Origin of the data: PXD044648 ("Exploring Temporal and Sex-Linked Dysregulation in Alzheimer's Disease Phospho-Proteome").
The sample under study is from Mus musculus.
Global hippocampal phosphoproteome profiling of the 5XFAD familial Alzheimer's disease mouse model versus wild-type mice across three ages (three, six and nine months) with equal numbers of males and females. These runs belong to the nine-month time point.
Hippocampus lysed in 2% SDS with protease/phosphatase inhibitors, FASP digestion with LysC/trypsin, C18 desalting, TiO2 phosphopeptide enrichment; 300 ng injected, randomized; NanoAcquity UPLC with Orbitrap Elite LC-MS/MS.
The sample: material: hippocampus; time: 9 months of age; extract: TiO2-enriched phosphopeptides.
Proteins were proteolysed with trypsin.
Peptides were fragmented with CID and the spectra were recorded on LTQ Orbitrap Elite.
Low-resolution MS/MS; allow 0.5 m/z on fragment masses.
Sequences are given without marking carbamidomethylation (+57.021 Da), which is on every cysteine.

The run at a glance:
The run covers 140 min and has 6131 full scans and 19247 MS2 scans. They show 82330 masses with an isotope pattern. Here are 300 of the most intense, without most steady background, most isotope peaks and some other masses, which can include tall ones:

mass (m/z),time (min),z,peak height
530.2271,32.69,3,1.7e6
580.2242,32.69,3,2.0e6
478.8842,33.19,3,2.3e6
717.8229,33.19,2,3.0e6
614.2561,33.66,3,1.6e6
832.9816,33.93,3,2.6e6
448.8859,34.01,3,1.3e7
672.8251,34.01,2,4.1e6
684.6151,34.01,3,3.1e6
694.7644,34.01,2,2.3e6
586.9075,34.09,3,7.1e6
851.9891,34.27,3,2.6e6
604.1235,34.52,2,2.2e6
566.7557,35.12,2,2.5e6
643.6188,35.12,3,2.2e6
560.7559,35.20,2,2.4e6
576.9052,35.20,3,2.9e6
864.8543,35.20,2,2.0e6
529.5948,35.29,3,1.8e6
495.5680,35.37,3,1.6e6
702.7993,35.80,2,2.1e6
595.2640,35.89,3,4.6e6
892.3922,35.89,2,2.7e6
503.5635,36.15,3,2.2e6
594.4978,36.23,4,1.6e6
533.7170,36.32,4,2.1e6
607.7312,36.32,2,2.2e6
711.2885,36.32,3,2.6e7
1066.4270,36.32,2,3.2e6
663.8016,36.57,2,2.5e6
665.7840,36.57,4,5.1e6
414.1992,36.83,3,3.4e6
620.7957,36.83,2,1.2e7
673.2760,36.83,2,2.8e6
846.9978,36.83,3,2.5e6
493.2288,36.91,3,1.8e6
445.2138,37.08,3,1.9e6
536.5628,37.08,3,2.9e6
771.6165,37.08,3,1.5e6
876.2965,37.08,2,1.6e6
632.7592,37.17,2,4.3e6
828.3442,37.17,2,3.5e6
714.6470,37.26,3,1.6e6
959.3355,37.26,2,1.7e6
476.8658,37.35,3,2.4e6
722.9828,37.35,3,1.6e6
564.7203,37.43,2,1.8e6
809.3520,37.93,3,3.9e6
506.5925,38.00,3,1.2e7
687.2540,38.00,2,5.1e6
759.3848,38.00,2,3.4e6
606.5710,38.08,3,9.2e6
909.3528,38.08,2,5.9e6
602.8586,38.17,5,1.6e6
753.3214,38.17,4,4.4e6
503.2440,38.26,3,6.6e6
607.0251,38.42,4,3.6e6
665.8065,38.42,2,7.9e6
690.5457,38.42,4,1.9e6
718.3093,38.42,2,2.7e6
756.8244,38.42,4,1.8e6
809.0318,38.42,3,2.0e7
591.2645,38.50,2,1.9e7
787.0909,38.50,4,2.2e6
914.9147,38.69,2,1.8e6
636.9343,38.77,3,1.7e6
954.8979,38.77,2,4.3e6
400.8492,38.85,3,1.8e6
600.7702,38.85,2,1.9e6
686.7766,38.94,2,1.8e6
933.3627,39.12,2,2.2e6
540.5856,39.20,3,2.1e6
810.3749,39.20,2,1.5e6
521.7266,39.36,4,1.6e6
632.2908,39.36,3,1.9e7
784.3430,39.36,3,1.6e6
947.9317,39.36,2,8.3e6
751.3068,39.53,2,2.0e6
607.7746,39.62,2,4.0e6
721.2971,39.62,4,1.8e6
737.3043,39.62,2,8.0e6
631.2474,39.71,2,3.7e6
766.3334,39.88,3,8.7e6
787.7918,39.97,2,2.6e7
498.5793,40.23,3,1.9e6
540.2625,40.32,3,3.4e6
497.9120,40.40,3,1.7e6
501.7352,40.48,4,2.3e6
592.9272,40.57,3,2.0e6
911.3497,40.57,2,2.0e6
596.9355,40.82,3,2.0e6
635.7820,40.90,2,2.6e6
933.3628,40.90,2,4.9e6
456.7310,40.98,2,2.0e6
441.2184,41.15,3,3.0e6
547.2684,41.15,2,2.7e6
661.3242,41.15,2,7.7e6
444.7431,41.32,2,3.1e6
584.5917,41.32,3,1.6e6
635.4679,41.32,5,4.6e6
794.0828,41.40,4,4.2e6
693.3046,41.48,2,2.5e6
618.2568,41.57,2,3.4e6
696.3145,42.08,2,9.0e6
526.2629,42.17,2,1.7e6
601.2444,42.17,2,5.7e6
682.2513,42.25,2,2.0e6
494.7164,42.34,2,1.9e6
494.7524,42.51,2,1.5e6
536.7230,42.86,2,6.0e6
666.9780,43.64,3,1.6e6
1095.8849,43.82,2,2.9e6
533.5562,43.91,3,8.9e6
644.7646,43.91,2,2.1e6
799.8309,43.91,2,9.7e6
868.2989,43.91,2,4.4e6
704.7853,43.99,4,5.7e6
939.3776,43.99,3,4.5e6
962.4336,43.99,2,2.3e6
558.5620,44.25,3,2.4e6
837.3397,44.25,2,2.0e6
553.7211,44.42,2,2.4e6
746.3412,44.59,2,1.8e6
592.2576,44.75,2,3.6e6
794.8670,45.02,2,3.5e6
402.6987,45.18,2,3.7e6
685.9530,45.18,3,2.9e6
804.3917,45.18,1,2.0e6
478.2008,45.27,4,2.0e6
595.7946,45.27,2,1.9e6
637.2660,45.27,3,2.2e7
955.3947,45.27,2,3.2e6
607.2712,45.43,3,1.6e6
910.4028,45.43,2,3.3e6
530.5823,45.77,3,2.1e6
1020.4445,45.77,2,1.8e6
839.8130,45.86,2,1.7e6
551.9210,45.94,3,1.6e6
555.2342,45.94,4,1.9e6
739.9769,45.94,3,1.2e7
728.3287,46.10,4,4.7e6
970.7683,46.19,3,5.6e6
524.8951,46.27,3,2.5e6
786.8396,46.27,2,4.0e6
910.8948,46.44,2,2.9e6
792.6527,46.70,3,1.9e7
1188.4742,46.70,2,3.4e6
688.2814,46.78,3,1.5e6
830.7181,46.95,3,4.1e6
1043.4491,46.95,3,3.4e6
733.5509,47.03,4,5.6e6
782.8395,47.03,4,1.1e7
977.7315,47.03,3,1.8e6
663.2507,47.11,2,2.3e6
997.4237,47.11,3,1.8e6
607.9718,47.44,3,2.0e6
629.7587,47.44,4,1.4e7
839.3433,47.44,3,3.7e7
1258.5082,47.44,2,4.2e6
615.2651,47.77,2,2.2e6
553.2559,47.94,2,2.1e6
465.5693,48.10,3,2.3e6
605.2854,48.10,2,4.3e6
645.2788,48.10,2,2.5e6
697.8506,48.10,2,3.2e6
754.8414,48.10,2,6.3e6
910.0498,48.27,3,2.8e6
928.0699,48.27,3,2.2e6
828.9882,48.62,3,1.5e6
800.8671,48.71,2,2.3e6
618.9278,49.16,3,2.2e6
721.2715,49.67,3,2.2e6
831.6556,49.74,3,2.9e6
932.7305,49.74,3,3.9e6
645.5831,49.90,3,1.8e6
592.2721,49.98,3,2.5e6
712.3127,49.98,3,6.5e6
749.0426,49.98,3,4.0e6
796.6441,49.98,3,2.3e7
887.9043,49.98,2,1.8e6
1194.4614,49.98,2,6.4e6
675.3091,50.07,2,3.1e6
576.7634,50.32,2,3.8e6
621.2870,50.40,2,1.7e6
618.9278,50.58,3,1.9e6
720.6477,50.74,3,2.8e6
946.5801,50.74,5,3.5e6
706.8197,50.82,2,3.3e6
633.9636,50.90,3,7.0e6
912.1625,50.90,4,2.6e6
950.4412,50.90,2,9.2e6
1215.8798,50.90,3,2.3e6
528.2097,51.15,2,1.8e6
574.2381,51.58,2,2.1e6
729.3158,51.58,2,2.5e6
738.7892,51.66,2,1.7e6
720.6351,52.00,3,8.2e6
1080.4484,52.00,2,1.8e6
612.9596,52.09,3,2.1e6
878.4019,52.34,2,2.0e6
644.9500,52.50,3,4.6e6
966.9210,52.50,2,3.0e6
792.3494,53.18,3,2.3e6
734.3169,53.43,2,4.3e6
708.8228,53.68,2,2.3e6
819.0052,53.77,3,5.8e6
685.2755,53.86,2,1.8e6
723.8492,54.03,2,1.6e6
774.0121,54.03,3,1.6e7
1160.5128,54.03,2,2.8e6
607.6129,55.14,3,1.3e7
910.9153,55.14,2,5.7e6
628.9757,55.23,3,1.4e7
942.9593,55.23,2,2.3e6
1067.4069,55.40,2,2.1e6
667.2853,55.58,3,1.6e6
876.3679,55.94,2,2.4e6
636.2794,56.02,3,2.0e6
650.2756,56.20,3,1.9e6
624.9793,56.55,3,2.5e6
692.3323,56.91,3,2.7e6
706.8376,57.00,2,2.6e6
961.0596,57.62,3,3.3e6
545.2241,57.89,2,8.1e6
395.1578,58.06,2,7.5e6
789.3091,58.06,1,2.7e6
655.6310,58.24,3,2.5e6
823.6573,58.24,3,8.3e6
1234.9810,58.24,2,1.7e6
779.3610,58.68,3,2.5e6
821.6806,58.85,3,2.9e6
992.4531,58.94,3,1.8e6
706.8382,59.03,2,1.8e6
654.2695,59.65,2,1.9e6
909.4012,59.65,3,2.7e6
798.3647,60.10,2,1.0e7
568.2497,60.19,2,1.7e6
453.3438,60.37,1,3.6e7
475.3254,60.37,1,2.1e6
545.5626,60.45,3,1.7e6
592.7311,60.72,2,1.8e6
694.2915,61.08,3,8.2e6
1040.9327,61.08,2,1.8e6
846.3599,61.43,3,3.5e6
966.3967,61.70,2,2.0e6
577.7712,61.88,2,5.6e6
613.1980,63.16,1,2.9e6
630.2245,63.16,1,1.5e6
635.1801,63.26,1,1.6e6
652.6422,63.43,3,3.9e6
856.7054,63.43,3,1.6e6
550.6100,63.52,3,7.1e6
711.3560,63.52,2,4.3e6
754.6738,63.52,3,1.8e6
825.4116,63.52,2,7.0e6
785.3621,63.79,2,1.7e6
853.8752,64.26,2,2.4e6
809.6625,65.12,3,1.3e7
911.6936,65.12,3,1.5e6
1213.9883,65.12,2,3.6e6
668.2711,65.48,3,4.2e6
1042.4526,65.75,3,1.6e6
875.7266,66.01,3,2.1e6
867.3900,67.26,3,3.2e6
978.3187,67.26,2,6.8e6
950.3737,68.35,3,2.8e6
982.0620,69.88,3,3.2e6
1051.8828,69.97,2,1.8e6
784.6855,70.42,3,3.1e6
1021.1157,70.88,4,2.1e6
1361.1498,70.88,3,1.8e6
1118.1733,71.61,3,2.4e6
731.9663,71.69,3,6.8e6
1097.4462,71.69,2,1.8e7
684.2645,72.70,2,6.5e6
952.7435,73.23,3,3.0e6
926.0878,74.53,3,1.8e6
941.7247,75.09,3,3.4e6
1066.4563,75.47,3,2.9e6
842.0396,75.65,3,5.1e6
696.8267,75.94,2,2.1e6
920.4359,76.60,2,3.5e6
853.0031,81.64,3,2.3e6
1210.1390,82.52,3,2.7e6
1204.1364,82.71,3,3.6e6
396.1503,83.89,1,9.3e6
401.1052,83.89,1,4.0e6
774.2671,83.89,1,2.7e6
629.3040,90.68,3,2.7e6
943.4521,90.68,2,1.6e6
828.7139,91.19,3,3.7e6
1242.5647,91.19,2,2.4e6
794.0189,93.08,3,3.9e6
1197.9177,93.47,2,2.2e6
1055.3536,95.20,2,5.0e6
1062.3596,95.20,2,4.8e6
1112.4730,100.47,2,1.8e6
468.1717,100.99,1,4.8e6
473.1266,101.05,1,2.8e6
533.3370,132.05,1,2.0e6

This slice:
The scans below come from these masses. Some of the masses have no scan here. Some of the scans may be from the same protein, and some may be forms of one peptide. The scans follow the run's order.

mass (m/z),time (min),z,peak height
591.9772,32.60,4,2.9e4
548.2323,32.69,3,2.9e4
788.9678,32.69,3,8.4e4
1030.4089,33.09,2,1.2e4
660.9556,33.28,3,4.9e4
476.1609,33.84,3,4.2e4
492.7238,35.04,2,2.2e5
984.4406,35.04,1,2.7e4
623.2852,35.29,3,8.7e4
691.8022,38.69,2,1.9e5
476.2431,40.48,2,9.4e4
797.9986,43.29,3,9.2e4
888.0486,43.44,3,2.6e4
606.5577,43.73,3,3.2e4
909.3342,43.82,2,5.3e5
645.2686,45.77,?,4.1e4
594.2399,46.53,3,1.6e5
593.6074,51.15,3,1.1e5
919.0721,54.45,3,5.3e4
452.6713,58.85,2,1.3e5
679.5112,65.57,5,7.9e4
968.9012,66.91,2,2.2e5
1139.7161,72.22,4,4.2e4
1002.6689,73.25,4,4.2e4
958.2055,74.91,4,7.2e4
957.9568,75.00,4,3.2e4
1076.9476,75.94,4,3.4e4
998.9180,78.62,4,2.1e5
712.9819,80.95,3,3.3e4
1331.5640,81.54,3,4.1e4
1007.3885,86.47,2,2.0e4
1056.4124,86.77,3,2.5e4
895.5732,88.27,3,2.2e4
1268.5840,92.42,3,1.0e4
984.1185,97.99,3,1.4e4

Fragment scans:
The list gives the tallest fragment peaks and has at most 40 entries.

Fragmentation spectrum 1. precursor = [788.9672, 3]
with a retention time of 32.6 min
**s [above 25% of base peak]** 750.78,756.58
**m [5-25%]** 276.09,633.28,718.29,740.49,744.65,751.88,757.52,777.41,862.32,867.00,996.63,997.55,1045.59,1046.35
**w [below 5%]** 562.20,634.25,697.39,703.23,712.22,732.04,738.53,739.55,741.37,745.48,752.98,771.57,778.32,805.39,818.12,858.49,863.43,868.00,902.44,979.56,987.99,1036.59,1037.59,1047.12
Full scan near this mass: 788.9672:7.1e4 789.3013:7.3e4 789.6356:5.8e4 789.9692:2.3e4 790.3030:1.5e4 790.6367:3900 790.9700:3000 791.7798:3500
ID: DCKEEENKSS(ph)SEGGDAGNDTR
Certainty: less likely, 35%
Alternative assignments: DCKEEENKS(ph)SSEGGDAGNDTR - less likely, 35%; DCKEEENKSSS(ph)EGGDAGNDTR - less likely, 30%
Same sequence; the site is what is uncertain.
From: Hepatoma-derived growth factor-related protein 3 (Hdgfl3, Q9JMG7)
Peak annotations for the leading candidate: 276.09 [y2]; 562.20 [y5]; 633.28 [y6]; 703.23 [b12-98^2]; 732.04 [b13-98^2]; 744.65 [y20-18^3]; 750.78 [y20^3]; 756.58 [parent-98^3]; 805.39 [y8]; 862.32 [y9]; 863.43 [y9 M+1]; 867.00 [b15^2]; 902.44 [b16^2]; 987.99 [b18^2]; 996.63 [b19-98^2 or y19-98^2]; 1045.59 [y19^2 or b19^2]

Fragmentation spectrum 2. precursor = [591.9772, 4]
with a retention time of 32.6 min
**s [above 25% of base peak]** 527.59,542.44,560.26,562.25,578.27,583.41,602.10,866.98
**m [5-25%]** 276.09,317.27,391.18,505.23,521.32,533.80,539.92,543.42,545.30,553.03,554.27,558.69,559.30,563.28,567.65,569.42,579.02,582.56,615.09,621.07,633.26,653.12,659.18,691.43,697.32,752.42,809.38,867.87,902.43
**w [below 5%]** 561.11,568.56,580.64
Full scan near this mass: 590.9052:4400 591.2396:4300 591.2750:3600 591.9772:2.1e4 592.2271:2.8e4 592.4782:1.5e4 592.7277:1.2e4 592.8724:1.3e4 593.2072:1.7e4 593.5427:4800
ID: DCKEEENKS(ph)SSEGGDAGNDTR
Certainty: less likely, 35%
Alternative assignments: DCKEEENKSS(ph)SEGGDAGNDTR - less likely, 35%; DCKEEENKSSS(ph)EGGDAGNDTR - less likely, 25%
Same sequence; the site is what is uncertain.
From: Hepatoma-derived growth factor-related protein 3 (Hdgfl3, Q9JMG7)
Peak annotations for the leading candidate: 317.27 [y6^2]; 391.18 [y3]; 505.23 [y4]; 539.92 [y11^2]; 545.30 [y5-17]; 562.25 [y5]; 567.65 [parent-98^4]; 569.42 [b16-98^3]; 578.27 [b15^3]; 583.41 [y12^2]; 602.10 [b16^3]; 621.07 [b17^3]; 633.26 [y6]; 659.18 [b18^3]; 752.42 [b12^2]; 809.38 [b14^2]; 866.98 [b15^2]; 902.43 [b16^2]

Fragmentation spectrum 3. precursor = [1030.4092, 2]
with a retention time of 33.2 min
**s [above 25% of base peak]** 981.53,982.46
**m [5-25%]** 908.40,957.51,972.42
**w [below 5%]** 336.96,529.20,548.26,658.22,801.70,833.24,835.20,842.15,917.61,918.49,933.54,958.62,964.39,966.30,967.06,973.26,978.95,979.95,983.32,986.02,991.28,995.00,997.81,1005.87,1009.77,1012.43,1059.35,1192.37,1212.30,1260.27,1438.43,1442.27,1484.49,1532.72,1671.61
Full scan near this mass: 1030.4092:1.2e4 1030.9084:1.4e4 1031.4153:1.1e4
ID: GRAEDEGS(ph)TEEGGKADEDK
Certainty: about even, 55%
Alternative assignments: GRAEDEGST(ph)EEGGKADEDK - less likely, 30%
Same sequence; the site is what is uncertain.
From: Transcription elongation factor A protein-like 5 (Tceal5, Q8CCT4)
Peak annotations for the leading candidate: 529.20 [b5]; 908.40 [b18-98^2]; 957.51 [b18^2]; 966.30 [b9-17]; 981.53 [parent-98^2]

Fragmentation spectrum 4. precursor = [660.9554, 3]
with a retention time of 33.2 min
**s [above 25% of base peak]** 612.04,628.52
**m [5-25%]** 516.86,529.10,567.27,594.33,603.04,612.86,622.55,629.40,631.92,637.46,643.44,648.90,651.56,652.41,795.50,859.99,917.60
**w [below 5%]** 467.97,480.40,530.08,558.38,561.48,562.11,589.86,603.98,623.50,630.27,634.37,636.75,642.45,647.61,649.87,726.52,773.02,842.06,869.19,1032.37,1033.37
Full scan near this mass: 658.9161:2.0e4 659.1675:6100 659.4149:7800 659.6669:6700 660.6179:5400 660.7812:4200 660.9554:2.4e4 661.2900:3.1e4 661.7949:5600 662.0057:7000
ID: GRAEDEGSTEEGGKADEDK via the M+1 peak
Certainty: about even, 50%
From: Transcription elongation factor A protein-like 5 (Tceal5, Q8CCT4), if the peptide is right
Peak annotations: 529.10 [b5]; 530.08 [b5 M+1]; 612.04 [b18^3]; 726.52 [y14^2]; 795.50 [b16^2]; 859.99 [b17^2]; 917.60 [b18^2]; 1032.37 [b10]; 1033.37 [b10 M+1]

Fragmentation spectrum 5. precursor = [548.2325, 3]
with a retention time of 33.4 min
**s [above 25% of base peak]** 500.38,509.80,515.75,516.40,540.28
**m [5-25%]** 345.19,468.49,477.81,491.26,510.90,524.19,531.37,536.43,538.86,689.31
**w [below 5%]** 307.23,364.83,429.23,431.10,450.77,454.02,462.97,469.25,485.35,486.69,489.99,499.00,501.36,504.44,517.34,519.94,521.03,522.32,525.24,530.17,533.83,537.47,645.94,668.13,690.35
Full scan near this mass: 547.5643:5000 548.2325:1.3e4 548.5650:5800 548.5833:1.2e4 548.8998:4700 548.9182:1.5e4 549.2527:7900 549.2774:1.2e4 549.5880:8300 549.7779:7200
ID: SGSREQAGT(ph)PASDGSR
Certainty: more likely than not, 75%
Alternative assignments: S(ph)GSREQAGTPASDGSR - less likely, 10%; SGS(ph)REQAGTPASDGSR - less likely, 5%
Same sequence; the site is what is uncertain.
From: Junction-mediating and -regulatory protein (Jmy, Q9QXM1)
Peak annotations for the leading candidate: 345.19 [y7^2]; 477.81 [b9^2]; 515.75 [parent-98^3]; 689.31 [y7]; 690.35 [y7 M+1]

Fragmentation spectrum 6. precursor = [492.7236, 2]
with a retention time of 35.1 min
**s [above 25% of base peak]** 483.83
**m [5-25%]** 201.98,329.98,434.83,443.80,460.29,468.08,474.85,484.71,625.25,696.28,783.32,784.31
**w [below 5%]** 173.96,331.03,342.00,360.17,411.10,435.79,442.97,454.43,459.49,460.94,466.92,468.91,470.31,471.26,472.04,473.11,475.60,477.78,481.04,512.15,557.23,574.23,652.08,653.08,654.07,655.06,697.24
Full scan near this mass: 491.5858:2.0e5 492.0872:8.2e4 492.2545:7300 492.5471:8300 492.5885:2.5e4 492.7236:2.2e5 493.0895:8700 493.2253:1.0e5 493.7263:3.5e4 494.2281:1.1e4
ID: NSSAITS(ph)PK
Certainty: almost certain, 98%
From: Calcium/calmodulin-dependent protein kinase type II subunit beta (Camk2b, P28652)
Peak annotations: 201.98 [b2]; 360.17 [b4]; 411.10 [y3]; 473.11 [b5]; 483.83 [parent-18^2]; 512.15 [y4]; 557.23 [b6-17]; 574.23 [b6]; 625.25 [y5]; 696.28 [y6]; 697.24 [y6 M+1]; 783.32 [y7]; 784.31 [y7 M+1]

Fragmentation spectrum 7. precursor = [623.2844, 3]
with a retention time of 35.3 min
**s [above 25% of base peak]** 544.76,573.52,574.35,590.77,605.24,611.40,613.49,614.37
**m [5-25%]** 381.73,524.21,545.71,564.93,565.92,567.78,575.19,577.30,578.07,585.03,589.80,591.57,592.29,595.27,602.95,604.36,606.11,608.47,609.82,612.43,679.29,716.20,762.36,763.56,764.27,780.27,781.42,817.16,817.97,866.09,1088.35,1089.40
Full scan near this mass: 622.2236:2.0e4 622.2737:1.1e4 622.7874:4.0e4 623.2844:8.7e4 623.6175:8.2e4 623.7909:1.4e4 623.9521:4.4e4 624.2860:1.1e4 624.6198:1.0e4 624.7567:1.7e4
ID: HPASAQSTPSSTPHAS(ph)PK
Certainty: more likely than not, 65%
Alternative assignments: HPASAQSTPSST(ph)PHASPK - less likely, 10%; HPASAQSTPSS(ph)TPHASPK - less likely, 5%
Same sequence; the site is what is uncertain.
From: Putative monooxygenase p33MONOX (P33monox, Q9DBN4)
Peak annotations for the leading candidate: 544.76 [y10^2]; 567.78 [b12-18^2]; 589.80 [y12-98^2]; 590.77 [parent-98^3]; 592.29 [b6]; 595.27 [y11^2]; 679.29 [b7]; 716.20 [y6]; 762.36 [b8-18]; 764.27 [b16-98^2]; 780.27 [b8]; 781.42 [b8 M+1]; 817.16 [y7 or y16^2]; 866.09 [y17^2]; 1088.35 [y10]; 1089.40 [y10 M+1]

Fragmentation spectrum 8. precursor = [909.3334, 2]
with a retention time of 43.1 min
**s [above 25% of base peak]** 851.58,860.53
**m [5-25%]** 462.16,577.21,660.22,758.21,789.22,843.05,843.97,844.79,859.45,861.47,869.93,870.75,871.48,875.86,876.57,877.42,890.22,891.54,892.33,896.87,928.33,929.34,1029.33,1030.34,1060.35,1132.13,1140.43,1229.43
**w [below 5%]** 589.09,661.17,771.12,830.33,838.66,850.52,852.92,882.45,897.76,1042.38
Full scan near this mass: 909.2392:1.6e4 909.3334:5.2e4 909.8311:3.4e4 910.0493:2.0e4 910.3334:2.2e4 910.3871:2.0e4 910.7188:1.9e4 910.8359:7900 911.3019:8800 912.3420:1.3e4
ID: CS(ph)ERWETM(ox)S(ph)AKEK
Certainty: highly likely, 85%
Alternative assignments: CS(ph)ERWET(ph)M(ox)SAKEK - less likely, 5%
Same sequence; the site is what is uncertain.
From: HMG-L6 (Hmgl6, Q8CH24)
Peak annotations for the leading candidate: 789.22 [y6]; 830.33 [b6-98]; 860.53 [parent-98^2]; 890.22 [y7]; 928.33 [b6]; 929.34 [b6 M+1]; 1029.33 [b7]; 1030.34 [b7 M+1]

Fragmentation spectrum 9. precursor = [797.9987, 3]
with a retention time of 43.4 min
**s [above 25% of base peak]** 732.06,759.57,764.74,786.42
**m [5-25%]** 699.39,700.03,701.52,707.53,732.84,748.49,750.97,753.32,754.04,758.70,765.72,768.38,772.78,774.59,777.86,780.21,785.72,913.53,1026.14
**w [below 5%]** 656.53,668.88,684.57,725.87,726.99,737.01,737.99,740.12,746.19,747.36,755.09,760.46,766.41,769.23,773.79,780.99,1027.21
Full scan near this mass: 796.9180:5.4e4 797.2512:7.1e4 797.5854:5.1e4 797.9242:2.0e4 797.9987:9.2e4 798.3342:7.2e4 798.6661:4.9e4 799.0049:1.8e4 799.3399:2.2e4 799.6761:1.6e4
ID: SSS(ph)PGAGGGHSTSTSTS(ph)PATTLQR
Certainty: less likely, 20%
Alternative assignments: S(ph)SSPGAGGGHSTSTSTS(ph)PATTLQR - less likely, 10%; SS(ph)SPGAGGGHSTSTSTS(ph)PATTLQR - less likely, 5%
Same sequence; the site is what is uncertain.
From: IQ motif and SEC7 domain-containing protein 2 (Iqsec2, Q5DU25), if the peptide is right
Peak annotations for the leading candidate: 759.57 [y14^2]; 768.38 [y7-18]; 769.23 [y7-18 M+1]; 786.42 [y7]; 913.53 [y18^2]; 1026.14 [y21^2]

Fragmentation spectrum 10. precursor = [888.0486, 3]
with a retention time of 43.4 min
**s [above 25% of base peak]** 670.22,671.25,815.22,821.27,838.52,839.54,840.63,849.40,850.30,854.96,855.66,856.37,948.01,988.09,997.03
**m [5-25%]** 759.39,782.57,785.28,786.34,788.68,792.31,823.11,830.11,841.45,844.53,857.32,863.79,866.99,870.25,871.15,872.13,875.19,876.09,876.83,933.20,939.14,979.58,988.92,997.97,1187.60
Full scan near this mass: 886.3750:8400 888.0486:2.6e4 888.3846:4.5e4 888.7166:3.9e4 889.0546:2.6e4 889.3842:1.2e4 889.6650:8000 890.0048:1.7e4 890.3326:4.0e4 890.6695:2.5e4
ID: SNSPENRVPTQQS(ph)EDDQPPEEAK
Certainty: about even, 55%
Alternative assignments: SNS(ph)PENRVPTQQSEDDQPPEEAK - less likely, 15%; SNSPENRVPT(ph)QQSEDDQPPEEAK - less likely, 15%
Same sequence; the site is what is uncertain.
From: 480-kDa ankyrinG (Ank3, W6PPR4)
Peak annotations for the leading candidate: 670.22 [y6]; 671.25 [y6 M+1]; 785.28 [b7]; 792.31 [y20^3 or y14-98^2]; 821.27 [y21^3]; 855.66 [parent-98^3]; 933.20 [b16^2]; 948.01 [b17-98^2]; 988.09 [b17-18^2]; 997.03 [b17^2]; 1187.60 [y20^2]

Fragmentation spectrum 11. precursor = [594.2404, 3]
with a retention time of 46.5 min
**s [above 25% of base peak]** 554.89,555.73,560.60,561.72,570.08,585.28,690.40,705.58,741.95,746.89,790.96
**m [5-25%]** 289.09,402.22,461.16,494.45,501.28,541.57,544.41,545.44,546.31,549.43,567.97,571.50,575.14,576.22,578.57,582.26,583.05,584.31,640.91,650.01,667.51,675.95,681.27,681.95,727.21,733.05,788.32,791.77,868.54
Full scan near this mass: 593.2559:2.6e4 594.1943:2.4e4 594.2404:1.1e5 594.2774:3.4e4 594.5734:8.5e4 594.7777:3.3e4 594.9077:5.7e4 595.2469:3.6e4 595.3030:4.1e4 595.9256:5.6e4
ID: AEDS(ph)SEGHEEEVLGGR
Certainty: more likely than not, 75%
Alternative assignments: AEDSS(ph)EGHEEEVLGGR - less likely, 25%
Same sequence; the site is what is uncertain.
From: Receptor-type tyrosine-protein phosphatase-like N (Ptprn, Q60673)
Peak annotations for the leading candidate: 289.09 [y3]; 402.22 [y4]; 501.28 [y5]; 541.57 [y10^2]; 561.72 [parent-98^3]; 570.08 [b5]; 576.22 [b10^2]; 640.91 [b11^2 or y12-18^2]; 650.01 [y12^2]; 681.27 [b12-18^2 or b6-18]; 690.40 [b12^2]; 741.95 [y14-98^2]; 746.89 [b13^2]; 790.96 [y14^2]

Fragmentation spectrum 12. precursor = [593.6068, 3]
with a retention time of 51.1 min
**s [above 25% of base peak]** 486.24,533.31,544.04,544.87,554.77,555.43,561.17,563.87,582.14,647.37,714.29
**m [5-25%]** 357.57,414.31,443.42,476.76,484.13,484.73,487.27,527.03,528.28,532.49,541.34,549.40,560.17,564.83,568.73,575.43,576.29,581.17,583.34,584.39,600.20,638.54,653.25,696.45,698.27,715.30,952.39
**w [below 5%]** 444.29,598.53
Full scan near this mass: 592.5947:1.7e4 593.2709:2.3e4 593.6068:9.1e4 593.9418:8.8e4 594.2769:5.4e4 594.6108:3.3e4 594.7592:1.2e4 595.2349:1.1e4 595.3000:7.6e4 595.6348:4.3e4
ID: RT(ph)ESVPSDINNPVDR
Certainty: about even, 55%
Alternative assignments: RTES(ph)VPSDINNPVDR - less likely, 30%
Same sequence; the site is what is uncertain.
From: Kinase suppressor of Ras 1 (Ksr1, Q61097)
Peak annotations for the leading candidate: 357.57 [y6^2]; 414.31 [y7^2]; 476.76 [b8^2]; 484.13 [b9-98^2]; 486.24 [y4]; 487.27 [y4 M+1]; 533.31 [b9^2]; 541.34 [b10-98^2]; 554.77 [y10-18^2]; 561.17 [parent-98^3]; 563.87 [y10^2]; 598.53 [b11-98^2]; 600.20 [y5]; 647.37 [b11^2]; 653.25 [b5]; 714.29 [y6]; 715.30 [y6 M+1]; 952.39 [b8]

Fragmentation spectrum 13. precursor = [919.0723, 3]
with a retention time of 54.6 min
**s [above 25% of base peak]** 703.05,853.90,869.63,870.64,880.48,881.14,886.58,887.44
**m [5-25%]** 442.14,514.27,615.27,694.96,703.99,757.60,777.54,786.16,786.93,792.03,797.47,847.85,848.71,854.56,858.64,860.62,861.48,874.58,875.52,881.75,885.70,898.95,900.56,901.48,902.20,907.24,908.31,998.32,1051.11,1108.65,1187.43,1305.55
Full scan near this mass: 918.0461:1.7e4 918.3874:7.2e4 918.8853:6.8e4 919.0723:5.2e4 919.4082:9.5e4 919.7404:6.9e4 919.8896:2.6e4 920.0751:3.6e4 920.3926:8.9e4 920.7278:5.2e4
ID: no confident match

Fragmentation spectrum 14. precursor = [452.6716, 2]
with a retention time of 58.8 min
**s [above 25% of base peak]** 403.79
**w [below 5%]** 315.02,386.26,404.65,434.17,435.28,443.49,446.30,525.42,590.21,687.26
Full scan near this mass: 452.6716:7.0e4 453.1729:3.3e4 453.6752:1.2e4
ID: M(ox)S(ph)RSGDR
Certainty: highly likely, 90%
From: Kelch-like protein 14 (Klhl14, Q69ZK5)
Peak annotations: 403.79 [parent-98^2]; 590.21 [y5]

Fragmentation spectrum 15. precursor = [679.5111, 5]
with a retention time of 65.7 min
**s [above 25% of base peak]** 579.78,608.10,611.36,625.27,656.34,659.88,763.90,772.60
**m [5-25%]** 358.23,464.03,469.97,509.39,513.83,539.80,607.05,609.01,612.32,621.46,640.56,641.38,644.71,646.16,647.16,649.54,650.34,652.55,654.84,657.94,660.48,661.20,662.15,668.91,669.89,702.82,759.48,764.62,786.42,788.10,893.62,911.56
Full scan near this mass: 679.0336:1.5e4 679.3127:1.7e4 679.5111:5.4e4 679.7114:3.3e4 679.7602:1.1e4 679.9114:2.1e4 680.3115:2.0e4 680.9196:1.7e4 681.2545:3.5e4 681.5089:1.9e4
ID: SSS(ph)PTSHWKPLAPDPSDDEHDPVDSISRPR via the M+1 peak
Certainty: about even, 40%
Alternative assignments: S(ph)SSPTSHWKPLAPDPSDDEHDPVDSISRPR via the M+1 peak - less likely, 10%; SSSPTS(ph)HWKPLAPDPSDDEHDPVDSISRPR via the M+1 peak - less likely, 10%; SS(ph)SPTSHWKPLAPDPSDDEHDPVDSISRPR via the M+1 peak - less likely, 10%
Same sequence; the site is what is uncertain.
From: Unconventional myosin-XVIIIa (Myo18a, Q9JMH9), if the peptide is right
Peak annotations for the leading candidate: 358.23 [y6^2]; 513.83 [y9^2]; 608.10 [y16^3]; 644.71 [b11^2]; 659.88 [parent-98^5]; 772.60 [y21^3]; 893.62 [b24^3]; 911.56 [y16^2 or y8-18]

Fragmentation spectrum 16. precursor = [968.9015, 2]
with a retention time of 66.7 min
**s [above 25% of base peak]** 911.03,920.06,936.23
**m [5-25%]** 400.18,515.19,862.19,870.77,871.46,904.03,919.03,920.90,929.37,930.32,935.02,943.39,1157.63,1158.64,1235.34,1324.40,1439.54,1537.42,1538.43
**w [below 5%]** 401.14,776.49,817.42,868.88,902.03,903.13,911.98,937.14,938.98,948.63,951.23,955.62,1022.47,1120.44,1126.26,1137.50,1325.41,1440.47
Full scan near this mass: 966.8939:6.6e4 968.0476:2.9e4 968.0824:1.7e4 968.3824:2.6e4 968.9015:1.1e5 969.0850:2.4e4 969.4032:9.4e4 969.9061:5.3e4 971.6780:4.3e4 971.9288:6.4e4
ID: SSLAETLDS(ph)TGS(ph)LDPQR
Certainty: about even, 40%
Alternative assignments: SSLAETLDST(ph)GS(ph)LDPQR - less likely, 35%; SSLAETLDS(ph)T(ph)GSLDPQR - less likely, 10%
Same sequence; the site is what is uncertain.
From: Solute carrier family 23 member 2 (Slc23a2, Q9EPR4)
Peak annotations for the leading candidate: 400.18 [y3]; 401.14 [y3 M+1]; 515.19 [y4]; 776.49 [y14-98^2]; 817.42 [b8]; 920.06 [parent-98^2]; 936.23 [y8-17]; 937.14 [y8-17 M+1]; 1022.47 [y9-98]; 1120.44 [y9]; 1137.50 [y10-98]; 1235.34 [y10]; 1324.40 [b13-98]; 1325.41 [b13-98 M+1]; 1439.54 [b14-98]; 1440.47 [b14-98 M+1]; 1537.42 [b14]; 1538.43 [b14 M+1]

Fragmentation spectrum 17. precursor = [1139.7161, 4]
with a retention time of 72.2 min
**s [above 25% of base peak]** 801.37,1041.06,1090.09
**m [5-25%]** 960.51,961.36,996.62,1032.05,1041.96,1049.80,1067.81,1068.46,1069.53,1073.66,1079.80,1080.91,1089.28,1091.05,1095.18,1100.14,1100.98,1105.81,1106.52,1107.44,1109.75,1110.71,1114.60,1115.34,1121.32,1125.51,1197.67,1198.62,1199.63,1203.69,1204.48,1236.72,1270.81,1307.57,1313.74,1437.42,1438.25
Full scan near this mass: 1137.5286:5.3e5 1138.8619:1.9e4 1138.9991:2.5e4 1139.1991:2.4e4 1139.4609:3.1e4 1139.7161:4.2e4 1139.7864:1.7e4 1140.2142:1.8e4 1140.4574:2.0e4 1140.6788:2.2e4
ID: unassigned

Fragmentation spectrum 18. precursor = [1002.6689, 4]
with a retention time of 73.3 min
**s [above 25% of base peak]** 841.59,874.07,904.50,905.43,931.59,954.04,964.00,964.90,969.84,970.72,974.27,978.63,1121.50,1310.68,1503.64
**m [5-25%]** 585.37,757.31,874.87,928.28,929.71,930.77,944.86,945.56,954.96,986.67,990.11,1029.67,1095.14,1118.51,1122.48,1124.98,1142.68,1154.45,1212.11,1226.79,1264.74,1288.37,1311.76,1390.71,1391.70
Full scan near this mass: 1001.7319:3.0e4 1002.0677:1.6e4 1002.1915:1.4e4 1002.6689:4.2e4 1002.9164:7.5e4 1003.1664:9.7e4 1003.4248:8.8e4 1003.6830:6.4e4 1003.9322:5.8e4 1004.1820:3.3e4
ID: RCDVQEDSEGSETDDNKDSTPFEDNEVQDEFLEK via the M+1 peak
Certainty: less likely, 35%
Alternative assignments: IDEPNT(ph)PYHNM(ox)IGDDEDAYSDSEGNEVM(ox)TPDILAK - less likely, 15%
More than one peptide fits the precursor and some of the fragments.
Peak annotations for the leading candidate: 757.31 [b20^3]; 1118.51 [y9-18]; 1142.68 [y19^2]

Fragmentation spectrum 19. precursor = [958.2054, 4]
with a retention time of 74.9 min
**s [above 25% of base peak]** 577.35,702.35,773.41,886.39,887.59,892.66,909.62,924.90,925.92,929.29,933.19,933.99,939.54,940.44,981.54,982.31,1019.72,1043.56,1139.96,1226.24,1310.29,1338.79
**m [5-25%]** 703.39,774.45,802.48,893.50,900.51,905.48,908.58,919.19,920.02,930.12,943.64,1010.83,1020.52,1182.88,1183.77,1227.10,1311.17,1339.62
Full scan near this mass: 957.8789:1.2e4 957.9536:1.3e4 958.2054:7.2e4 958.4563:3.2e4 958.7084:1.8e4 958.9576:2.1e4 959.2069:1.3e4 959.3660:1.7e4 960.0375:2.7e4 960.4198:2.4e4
ID: VEAIPNS(ph)KSEEETS(ph)PLVTHQNPAGPVAIAPELESK via the M+1 peak
Certainty: less likely, 30%
Alternative assignments: VEAIPNSKS(ph)EEETS(ph)PLVTHQNPAGPVAIAPELESK via the M+1 peak - less likely, 25%; VEAIPNSKSEEET(ph)S(ph)PLVTHQNPAGPVAIAPELESK via the M+1 peak - less likely, 15%; VEAIPNSKSEEETS(ph)PLVT(ph)HQNPAGPVAIAPELESK via the M+1 peak - less likely, 5%
Same sequence; the site is what is uncertain.
From: Neutral amino acid transporter A (Slc1a4, O35874), if the peptide is right
Peak annotations for the leading candidate: 577.35 [y11^2]; 702.35 [y6]; 703.39 [y6 M+1]; 773.41 [y7]; 774.45 [y7 M+1]; 886.39 [y8]; 908.58 [b9-98]; 933.19 [parent-98^4]; 939.54 [y9-18]; 1019.72 [b28^3]; 1139.96 [y31^3]; 1226.24 [b21^2]; 1310.29 [b23^2]; 1338.79 [b24^2]

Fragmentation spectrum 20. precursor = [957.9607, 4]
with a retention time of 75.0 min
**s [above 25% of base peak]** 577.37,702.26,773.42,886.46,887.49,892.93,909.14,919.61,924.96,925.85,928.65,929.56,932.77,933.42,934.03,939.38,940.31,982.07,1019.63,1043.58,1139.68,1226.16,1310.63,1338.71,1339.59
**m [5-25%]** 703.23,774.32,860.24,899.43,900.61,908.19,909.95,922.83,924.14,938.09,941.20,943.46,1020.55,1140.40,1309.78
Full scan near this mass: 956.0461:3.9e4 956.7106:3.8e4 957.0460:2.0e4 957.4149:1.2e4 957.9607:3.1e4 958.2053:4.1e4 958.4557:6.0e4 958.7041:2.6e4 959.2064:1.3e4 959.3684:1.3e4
ID: VEAIPNS(ph)KSEEETS(ph)PLVTHQNPAGPVAIAPELESK
Certainty: less likely, 30%
Alternative assignments: VEAIPNSKS(ph)EEETS(ph)PLVTHQNPAGPVAIAPELESK - less likely, 25%; VEAIPNSKSEEET(ph)S(ph)PLVTHQNPAGPVAIAPELESK - less likely, 10%; VEAIPNSKSEEETS(ph)PLVT(ph)HQNPAGPVAIAPELESK - less likely, 10%
Same sequence; the site is what is uncertain.
From: Neutral amino acid transporter A (Slc1a4, O35874), if the peptide is right
Peak annotations for the leading candidate: 577.37 [y11^2]; 702.26 [y6]; 703.23 [y6 M+1]; 773.42 [y7]; 774.32 [y7 M+1]; 860.24 [b24-98^3]; 886.46 [y8]; 887.49 [y8 M+1]; 892.93 [b24^3 or y25-18^3]; 919.61 [b8]; 933.42 [parent-98^4]; 982.07 [b27^3]; 1019.63 [b28^3]; 1139.68 [y31^3]; 1226.16 [b21^2]; 1338.71 [b24^2]

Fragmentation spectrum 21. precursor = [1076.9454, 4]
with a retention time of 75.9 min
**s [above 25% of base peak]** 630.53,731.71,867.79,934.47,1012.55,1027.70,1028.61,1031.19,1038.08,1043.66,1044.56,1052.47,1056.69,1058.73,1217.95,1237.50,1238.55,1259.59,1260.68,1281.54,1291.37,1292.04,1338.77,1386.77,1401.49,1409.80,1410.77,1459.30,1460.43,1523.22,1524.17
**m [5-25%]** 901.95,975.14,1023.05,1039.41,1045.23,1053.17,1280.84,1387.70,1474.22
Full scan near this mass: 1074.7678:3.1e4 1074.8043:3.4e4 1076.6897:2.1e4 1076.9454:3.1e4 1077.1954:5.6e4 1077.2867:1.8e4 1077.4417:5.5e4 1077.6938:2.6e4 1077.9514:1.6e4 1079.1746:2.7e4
ID: YGTELNQGDMKPPS(ph)YDS(ph)DEGNETEVQPQQNSQLMWK via the M+1 peak
Certainty: less likely, 15%
Alternative assignments: YGTELNQGDMKPPS(ph)YDSDEGNET(ph)EVQPQQNSQLMWK via the M+1 peak - less likely, 10%; YGTELNQGDMKPPSYDS(ph)DEGNET(ph)EVQPQQNSQLMWK via the M+1 peak - less likely, 5%
Same sequence; the site is what is uncertain.
From: Striatin (Strn, O55106), if the peptide is right
Peak annotations for the leading candidate: 630.53 [y10^2]; 1031.19 [b18-98^2]; 1052.47 [parent-98^4]; 1237.50 [b11]; 1238.55 [b11 M+1]; 1259.59 [y10]; 1260.68 [y10 M+1]; 1409.80 [b24^2]; 1459.30 [b25^2]; 1474.22 [b26-98^2]; 1523.22 [b26^2]

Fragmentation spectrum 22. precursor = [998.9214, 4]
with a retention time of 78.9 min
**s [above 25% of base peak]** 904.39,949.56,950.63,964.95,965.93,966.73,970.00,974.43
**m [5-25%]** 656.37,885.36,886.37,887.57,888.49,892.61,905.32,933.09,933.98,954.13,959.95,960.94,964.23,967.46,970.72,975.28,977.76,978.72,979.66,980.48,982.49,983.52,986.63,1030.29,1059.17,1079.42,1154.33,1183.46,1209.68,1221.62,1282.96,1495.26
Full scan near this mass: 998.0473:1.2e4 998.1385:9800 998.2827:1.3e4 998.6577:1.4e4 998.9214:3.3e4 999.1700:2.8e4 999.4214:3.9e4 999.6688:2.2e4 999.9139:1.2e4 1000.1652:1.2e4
ID: IDEPNT(ph)PYHNMIGDDEDAYSDSEGNEVM(ox)TPDILAK via the M+1 peak
Certainty: less likely, 15%
Alternative assignments: IDEPNTPYHNMIGDDEDAYS(ph)DSEGNEVM(ox)TPDILAK via the M+1 peak - less likely, 15%; IDEPNTPYHNMIGDDEDAYSDS(ph)EGNEVM(ox)TPDILAK via the M+1 peak - less likely, 10%; IDEPNTPYHNMIGDDEDAYSDSEGNEVM(ox)T(ph)PDILAK via the M+1 peak - less likely, 5%
Same sequence; the site is what is uncertain.
From: Protein phosphatase inhibitor 2 (Ppp1r2, Q9DCL8), if the peptide is right
Peak annotations for the leading candidate: 656.37 [y6]; 904.39 [y8]; 905.32 [y8 M+1]; 970.00 [b17-98^2]; 974.43 [parent-98^4]; 1495.26 [b26^2]

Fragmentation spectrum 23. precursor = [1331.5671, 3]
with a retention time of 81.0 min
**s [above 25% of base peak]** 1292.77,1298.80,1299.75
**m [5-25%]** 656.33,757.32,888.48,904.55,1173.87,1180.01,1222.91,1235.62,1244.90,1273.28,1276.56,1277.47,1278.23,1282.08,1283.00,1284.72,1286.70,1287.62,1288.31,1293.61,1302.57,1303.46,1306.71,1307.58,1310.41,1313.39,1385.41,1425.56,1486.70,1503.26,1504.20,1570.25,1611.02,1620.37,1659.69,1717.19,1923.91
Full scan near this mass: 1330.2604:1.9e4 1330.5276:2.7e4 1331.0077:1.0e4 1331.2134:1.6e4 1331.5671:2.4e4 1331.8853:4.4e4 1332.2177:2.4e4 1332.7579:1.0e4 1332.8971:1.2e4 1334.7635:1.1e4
ID: IDEPNT(ph)PYHNM(ox)IGDDEDAYSDSEGNEVMTPDILAK via the M+1 peak
Certainty: more likely than not, 70%
Alternative assignments: IDEPNTPY(ph)HNM(ox)IGDDEDAYSDSEGNEVMTPDILAK via the M+1 peak - less likely, 5%; IDEPNTPYHNM(ox)IGDDEDAYS(ph)DSEGNEVMTPDILAK via the M+1 peak - less likely, 5%
Same sequence; the site is what is uncertain.
From: Protein phosphatase inhibitor 2 (Ppp1r2, Q9DCL8)
Peak annotations for the leading candidate: 656.33 [y6]; 757.32 [y7]; 888.48 [y8]; 1180.01 [y31^3]; 1244.90 [b21^2]; 1287.62 [y12]; 1288.31 [b22^2]; 1292.77 [y24^2]; 1298.80 [parent-98^3]; 1310.41 [b11-98]; 1486.70 [y14-17]; 1503.26 [b26^2]; 1659.69 [b29-18^2]; 1717.19 [b30^2]

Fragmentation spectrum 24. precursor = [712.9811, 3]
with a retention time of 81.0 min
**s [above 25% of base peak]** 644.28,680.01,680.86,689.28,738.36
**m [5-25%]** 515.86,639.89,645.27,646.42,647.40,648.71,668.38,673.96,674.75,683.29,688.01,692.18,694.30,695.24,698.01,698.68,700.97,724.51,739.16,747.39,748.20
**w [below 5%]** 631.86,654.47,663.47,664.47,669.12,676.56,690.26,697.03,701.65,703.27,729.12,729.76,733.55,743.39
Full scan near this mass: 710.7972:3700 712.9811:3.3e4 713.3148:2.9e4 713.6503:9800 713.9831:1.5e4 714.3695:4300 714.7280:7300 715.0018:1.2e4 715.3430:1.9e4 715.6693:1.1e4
ID: KS(ph)S(ph)TVSEDVEATVPMLQR
Certainty: less likely, 20%
Alternative assignments: KSS(ph)TVS(ph)EDVEATVPMLQR - less likely, 10%; KS(ph)STVS(ph)EDVEATVPMLQR - less likely, 10%; KSS(ph)TVSEDVEAT(ph)VPMLQR - less likely, 10%
Same sequence; the site is what is uncertain.
From: Volume-regulated anion channel subunit LRRC8A (Lrrc8a, Q80WG5), if the peptide is right
Peak annotations for the leading candidate: 644.28 [y5]; 645.27 [y5 M+1]; 648.71 [b12-98^2]; 680.01 [parent-98^3]; 698.01 [b12^2]; 738.36 [y13^2 or b13-18^2]; 743.39 [y6]; 747.39 [b13^2]

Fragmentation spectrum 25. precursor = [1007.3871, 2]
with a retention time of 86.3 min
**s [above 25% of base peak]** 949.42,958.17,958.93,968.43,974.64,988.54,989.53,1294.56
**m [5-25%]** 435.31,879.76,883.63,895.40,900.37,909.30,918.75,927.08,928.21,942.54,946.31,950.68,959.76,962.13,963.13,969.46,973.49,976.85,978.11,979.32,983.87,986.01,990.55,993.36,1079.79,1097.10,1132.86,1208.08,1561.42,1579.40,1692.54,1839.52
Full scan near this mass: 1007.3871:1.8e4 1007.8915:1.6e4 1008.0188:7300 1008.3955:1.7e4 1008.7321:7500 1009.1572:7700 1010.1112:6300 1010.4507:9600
ID: (ac)-AMGS(ph)GGAGS(ph)EQEDTVLFR
Certainty: more likely than not, 65%
Alternative assignments: (ac)-AMGS(ph)GGAGSEQEDT(ph)VLFR - less likely, 20%; (ac)-AMGSGGAGS(ph)EQEDT(ph)VLFR - less likely, 5%
Same sequence; the site is what is uncertain.
From: Survival motor neuron protein (Smn1, P97801)
Peak annotations for the leading candidate: 435.31 [y3]; 909.30 [b10-98]; 958.17 [parent-98^2]; 989.53 [y8-18]; 990.55 [y8-18 M+1]; 1561.42 [b15-18]; 1579.40 [b15]; 1692.54 [b16]; 1839.52 [b17]

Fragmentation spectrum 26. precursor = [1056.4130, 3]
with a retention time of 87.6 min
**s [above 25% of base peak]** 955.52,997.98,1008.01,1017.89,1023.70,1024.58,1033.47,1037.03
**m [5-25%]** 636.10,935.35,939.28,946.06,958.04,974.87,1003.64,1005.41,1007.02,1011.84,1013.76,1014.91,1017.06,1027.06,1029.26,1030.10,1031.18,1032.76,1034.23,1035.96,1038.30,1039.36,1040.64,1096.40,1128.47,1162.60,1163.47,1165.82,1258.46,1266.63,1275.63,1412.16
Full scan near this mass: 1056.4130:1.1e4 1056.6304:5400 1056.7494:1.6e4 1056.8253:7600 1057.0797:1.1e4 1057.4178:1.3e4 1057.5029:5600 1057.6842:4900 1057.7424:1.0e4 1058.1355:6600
ID: MNVPETM(ox)NEVLDMS(ph)DDEGEDAITGDTDK
Certainty: less likely, 25%
Alternative assignments: MNVPET(ph)MNEVLDM(ox)SDDEGEDAITGDTDK - less likely, 10%; MNVPET(ph)M(ox)NEVLDMSDDEGEDAITGDTDK - less likely, 10%; M(ox)NVPET(ph)MNEVLDMSDDEGEDAITGDTDK - less likely, 10%
Same sequence; the site is what is uncertain.
From: a variant or close relative of 480-kDa ankyrinG (Ank3, W6PPR4), if the peptide is right
Peak annotations for the leading candidate: 636.10 [y6]; 935.35 [y9]; 974.87 [b17-98^2]; 1003.64 [b18-98^2 or y18^2]; 1266.63 [b22^2]; 1412.16 [y25^2]

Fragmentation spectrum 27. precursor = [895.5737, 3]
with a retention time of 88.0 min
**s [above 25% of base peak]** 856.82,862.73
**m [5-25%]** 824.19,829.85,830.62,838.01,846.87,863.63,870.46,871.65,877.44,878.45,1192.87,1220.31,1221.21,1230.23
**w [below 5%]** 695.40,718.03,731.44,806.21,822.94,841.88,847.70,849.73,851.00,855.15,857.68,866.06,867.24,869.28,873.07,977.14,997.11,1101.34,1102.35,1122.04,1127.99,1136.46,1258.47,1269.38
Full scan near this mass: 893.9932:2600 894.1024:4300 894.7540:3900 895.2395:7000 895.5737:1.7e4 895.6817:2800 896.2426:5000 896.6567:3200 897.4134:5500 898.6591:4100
ID: no confident match

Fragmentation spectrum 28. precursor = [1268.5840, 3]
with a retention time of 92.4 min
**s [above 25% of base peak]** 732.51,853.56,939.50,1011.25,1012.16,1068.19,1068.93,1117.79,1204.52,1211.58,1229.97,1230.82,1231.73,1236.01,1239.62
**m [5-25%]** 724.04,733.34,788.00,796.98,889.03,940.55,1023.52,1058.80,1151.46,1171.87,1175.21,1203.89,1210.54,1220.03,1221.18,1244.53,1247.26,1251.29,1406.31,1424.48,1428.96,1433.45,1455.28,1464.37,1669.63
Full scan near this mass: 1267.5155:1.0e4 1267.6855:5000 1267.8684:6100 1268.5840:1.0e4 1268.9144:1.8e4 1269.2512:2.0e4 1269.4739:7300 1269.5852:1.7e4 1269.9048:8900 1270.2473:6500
ID: ELEQM(ox)DVSS(ph)EVNIVNPFALEPTTLDNEDSDTKK
Certainty: about even, 45%
Alternative assignments: ELEQM(ox)DVS(ph)SEVNIVNPFALEPTTLDNEDSDTKK - about even, 45%
Same sequence; the site is what is uncertain.
From: Excitatory amino acid transporter 3 (Slc1a1, P51906)
Peak annotations for the leading candidate: 732.51 [y13^2]; 796.98 [y14^2]; 853.56 [y15^2]; 889.03 [y16^2]; 1011.25 [y18^2]; 1068.19 [y19^2]; 1117.79 [y20^2]; 1210.54 [b21-18^2]; 1230.82 [y22^2]; 1236.01 [parent-98^3]; 1244.53 [b10]; 1428.96 [y25^2]; 1669.63 [b14]

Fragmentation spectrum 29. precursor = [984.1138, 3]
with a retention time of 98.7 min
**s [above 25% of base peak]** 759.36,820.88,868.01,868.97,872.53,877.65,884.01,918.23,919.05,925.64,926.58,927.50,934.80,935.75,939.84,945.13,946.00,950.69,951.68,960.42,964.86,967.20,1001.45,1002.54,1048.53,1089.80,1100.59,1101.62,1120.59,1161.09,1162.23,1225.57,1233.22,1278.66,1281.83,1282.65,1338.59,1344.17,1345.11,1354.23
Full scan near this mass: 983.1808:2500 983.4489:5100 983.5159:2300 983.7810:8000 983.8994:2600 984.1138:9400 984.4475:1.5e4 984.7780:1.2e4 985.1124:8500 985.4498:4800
ID: RLSNGSIDS(ph)TDDTS(ph)QIVELQELLEK
Certainty: less likely, 10%
Alternative assignments: RLSNGS(ph)IDSTDDTS(ph)QIVELQELLEK - less likely, 10%; RLS(ph)NGSIDSTDDTS(ph)QIVELQELLEK - less likely, 10%; RLSNGS(ph)IDS(ph)TDDTSQIVELQELLEK - less likely, 10%
Same sequence; the site is what is uncertain.
From: Liprin-alpha-2 (Ppfia2, Q8BSS9), if the peptide is right
Peak annotations for the leading candidate: 759.36 [y6]; 872.53 [y7]; 1001.45 [y8]; 1002.54 [y8 M+1]; 1100.59 [y9]; 1101.62 [y9 M+1]; 1281.83 [b22^2]; 1338.59 [b23^2]

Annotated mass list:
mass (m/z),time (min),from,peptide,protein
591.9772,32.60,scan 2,DCKEEENKS(ph)SSEGGDAGNDTR (site uncertain),Hdgfl3
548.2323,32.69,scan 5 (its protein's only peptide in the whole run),SGSREQAGT(ph)PASDGSR (site uncertain),Jmy (rests on one peptide)
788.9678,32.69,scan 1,DCKEEENKSS(ph)SEGGDAGNDTR (site uncertain),Hdgfl3
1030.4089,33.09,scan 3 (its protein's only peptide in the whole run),GRAEDEGS(ph)TEEGGKADEDK (site uncertain),Tceal5 (rests on one peptide)
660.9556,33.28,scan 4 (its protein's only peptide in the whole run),GRAEDEGSTEEGGKADEDK via the M+1 peak (uncertain),"Tceal5, if the peptide is right (rests on one peptide)"
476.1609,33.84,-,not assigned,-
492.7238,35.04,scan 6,NSSAITS(ph)PK,Camk2b
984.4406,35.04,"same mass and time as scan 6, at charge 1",NSSAITS(ph)PK,Camk2b
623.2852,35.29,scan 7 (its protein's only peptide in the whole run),HPASAQSTPSSTPHAS(ph)PK (site uncertain),P33monox (rests on one peptide)
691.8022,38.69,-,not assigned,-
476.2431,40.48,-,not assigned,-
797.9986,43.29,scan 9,SSS(ph)PGAGGGHSTSTSTS(ph)PATTLQR (only a guess),"Iqsec2, if the peptide is right"
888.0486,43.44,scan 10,SNSPENRVPTQQS(ph)EDDQPPEEAK (site uncertain),Ank3
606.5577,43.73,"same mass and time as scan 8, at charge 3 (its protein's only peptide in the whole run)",CS(ph)ERWETM(ox)S(ph)AKEK (site uncertain),Hmgl6 (rests on one peptide)
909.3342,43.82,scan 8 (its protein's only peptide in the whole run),CS(ph)ERWETM(ox)S(ph)AKEK (site uncertain),Hmgl6 (rests on one peptide)
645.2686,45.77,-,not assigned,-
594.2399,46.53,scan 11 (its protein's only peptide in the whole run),AEDS(ph)SEGHEEEVLGGR (site uncertain),Ptprn (rests on one peptide)
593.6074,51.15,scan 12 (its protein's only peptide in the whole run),RT(ph)ESVPSDINNPVDR (site uncertain),Ksr1 (rests on one peptide)
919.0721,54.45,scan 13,not assigned,-
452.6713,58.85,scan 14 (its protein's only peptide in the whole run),M(ox)S(ph)RSGDR,Klhl14 (rests on one peptide)
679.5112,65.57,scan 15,SSS(ph)PTSHWKPLAPDPSDDEHDPVDSISRPR via the M+1 peak (only a guess),"Myo18a, if the peptide is right"
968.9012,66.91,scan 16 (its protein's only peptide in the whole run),SSLAETLDS(ph)TGS(ph)LDPQR (site uncertain),Slc23a2 (rests on one peptide)
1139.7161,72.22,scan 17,not assigned,-
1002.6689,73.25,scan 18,RCDVQEDSEGSETDDNKDSTPFEDNEVQDEFLEK via the M+1 peak (only a guess),-
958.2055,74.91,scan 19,VEAIPNS(ph)KSEEETS(ph)PLVTHQNPAGPVAIAPELESK via the M+1 peak (only a guess),"Slc1a4, if the peptide is right"
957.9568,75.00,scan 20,VEAIPNS(ph)KSEEETS(ph)PLVTHQNPAGPVAIAPELESK (only a guess),"Slc1a4, if the peptide is right"
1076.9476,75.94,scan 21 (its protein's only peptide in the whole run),YGTELNQGDMKPPS(ph)YDS(ph)DEGNETEVQPQQNSQLMWK via the M+1 peak (only a guess),"Strn, if the peptide is right (rests on one peptide)"
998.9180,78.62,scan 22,IDEPNT(ph)PYHNMIGDDEDAYSDSEGNEVM(ox)TPDILAK via the M+1 peak (only a guess),"Ppp1r2, if the peptide is right"
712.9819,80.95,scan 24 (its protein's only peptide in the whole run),KS(ph)S(ph)TVSEDVEATVPMLQR (only a guess),"Lrrc8a, if the peptide is right (rests on one peptide)"
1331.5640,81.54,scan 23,IDEPNT(ph)PYHNM(ox)IGDDEDAYSDSEGNEVMTPDILAK via the M+1 peak (site uncertain),Ppp1r2
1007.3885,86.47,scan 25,(ac)-AMGS(ph)GGAGS(ph)EQEDTVLFR (site uncertain),Smn1
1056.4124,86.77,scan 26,MNVPETM(ox)NEVLDMS(ph)DDEGEDAITGDTDK (only a guess),"a variant or close relative of Ank3, if the peptide is right"
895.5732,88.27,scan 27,not assigned,-
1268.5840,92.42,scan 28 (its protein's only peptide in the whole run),ELEQM(ox)DVSS(ph)EVNIVNPFALEPTTLDNEDSDTKK (site uncertain),Slc1a1 (rests on one peptide)
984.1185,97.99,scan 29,RLSNGSIDS(ph)TDDTS(ph)QIVELQELLEK (only a guess),"Ppfia2, if the peptide is right"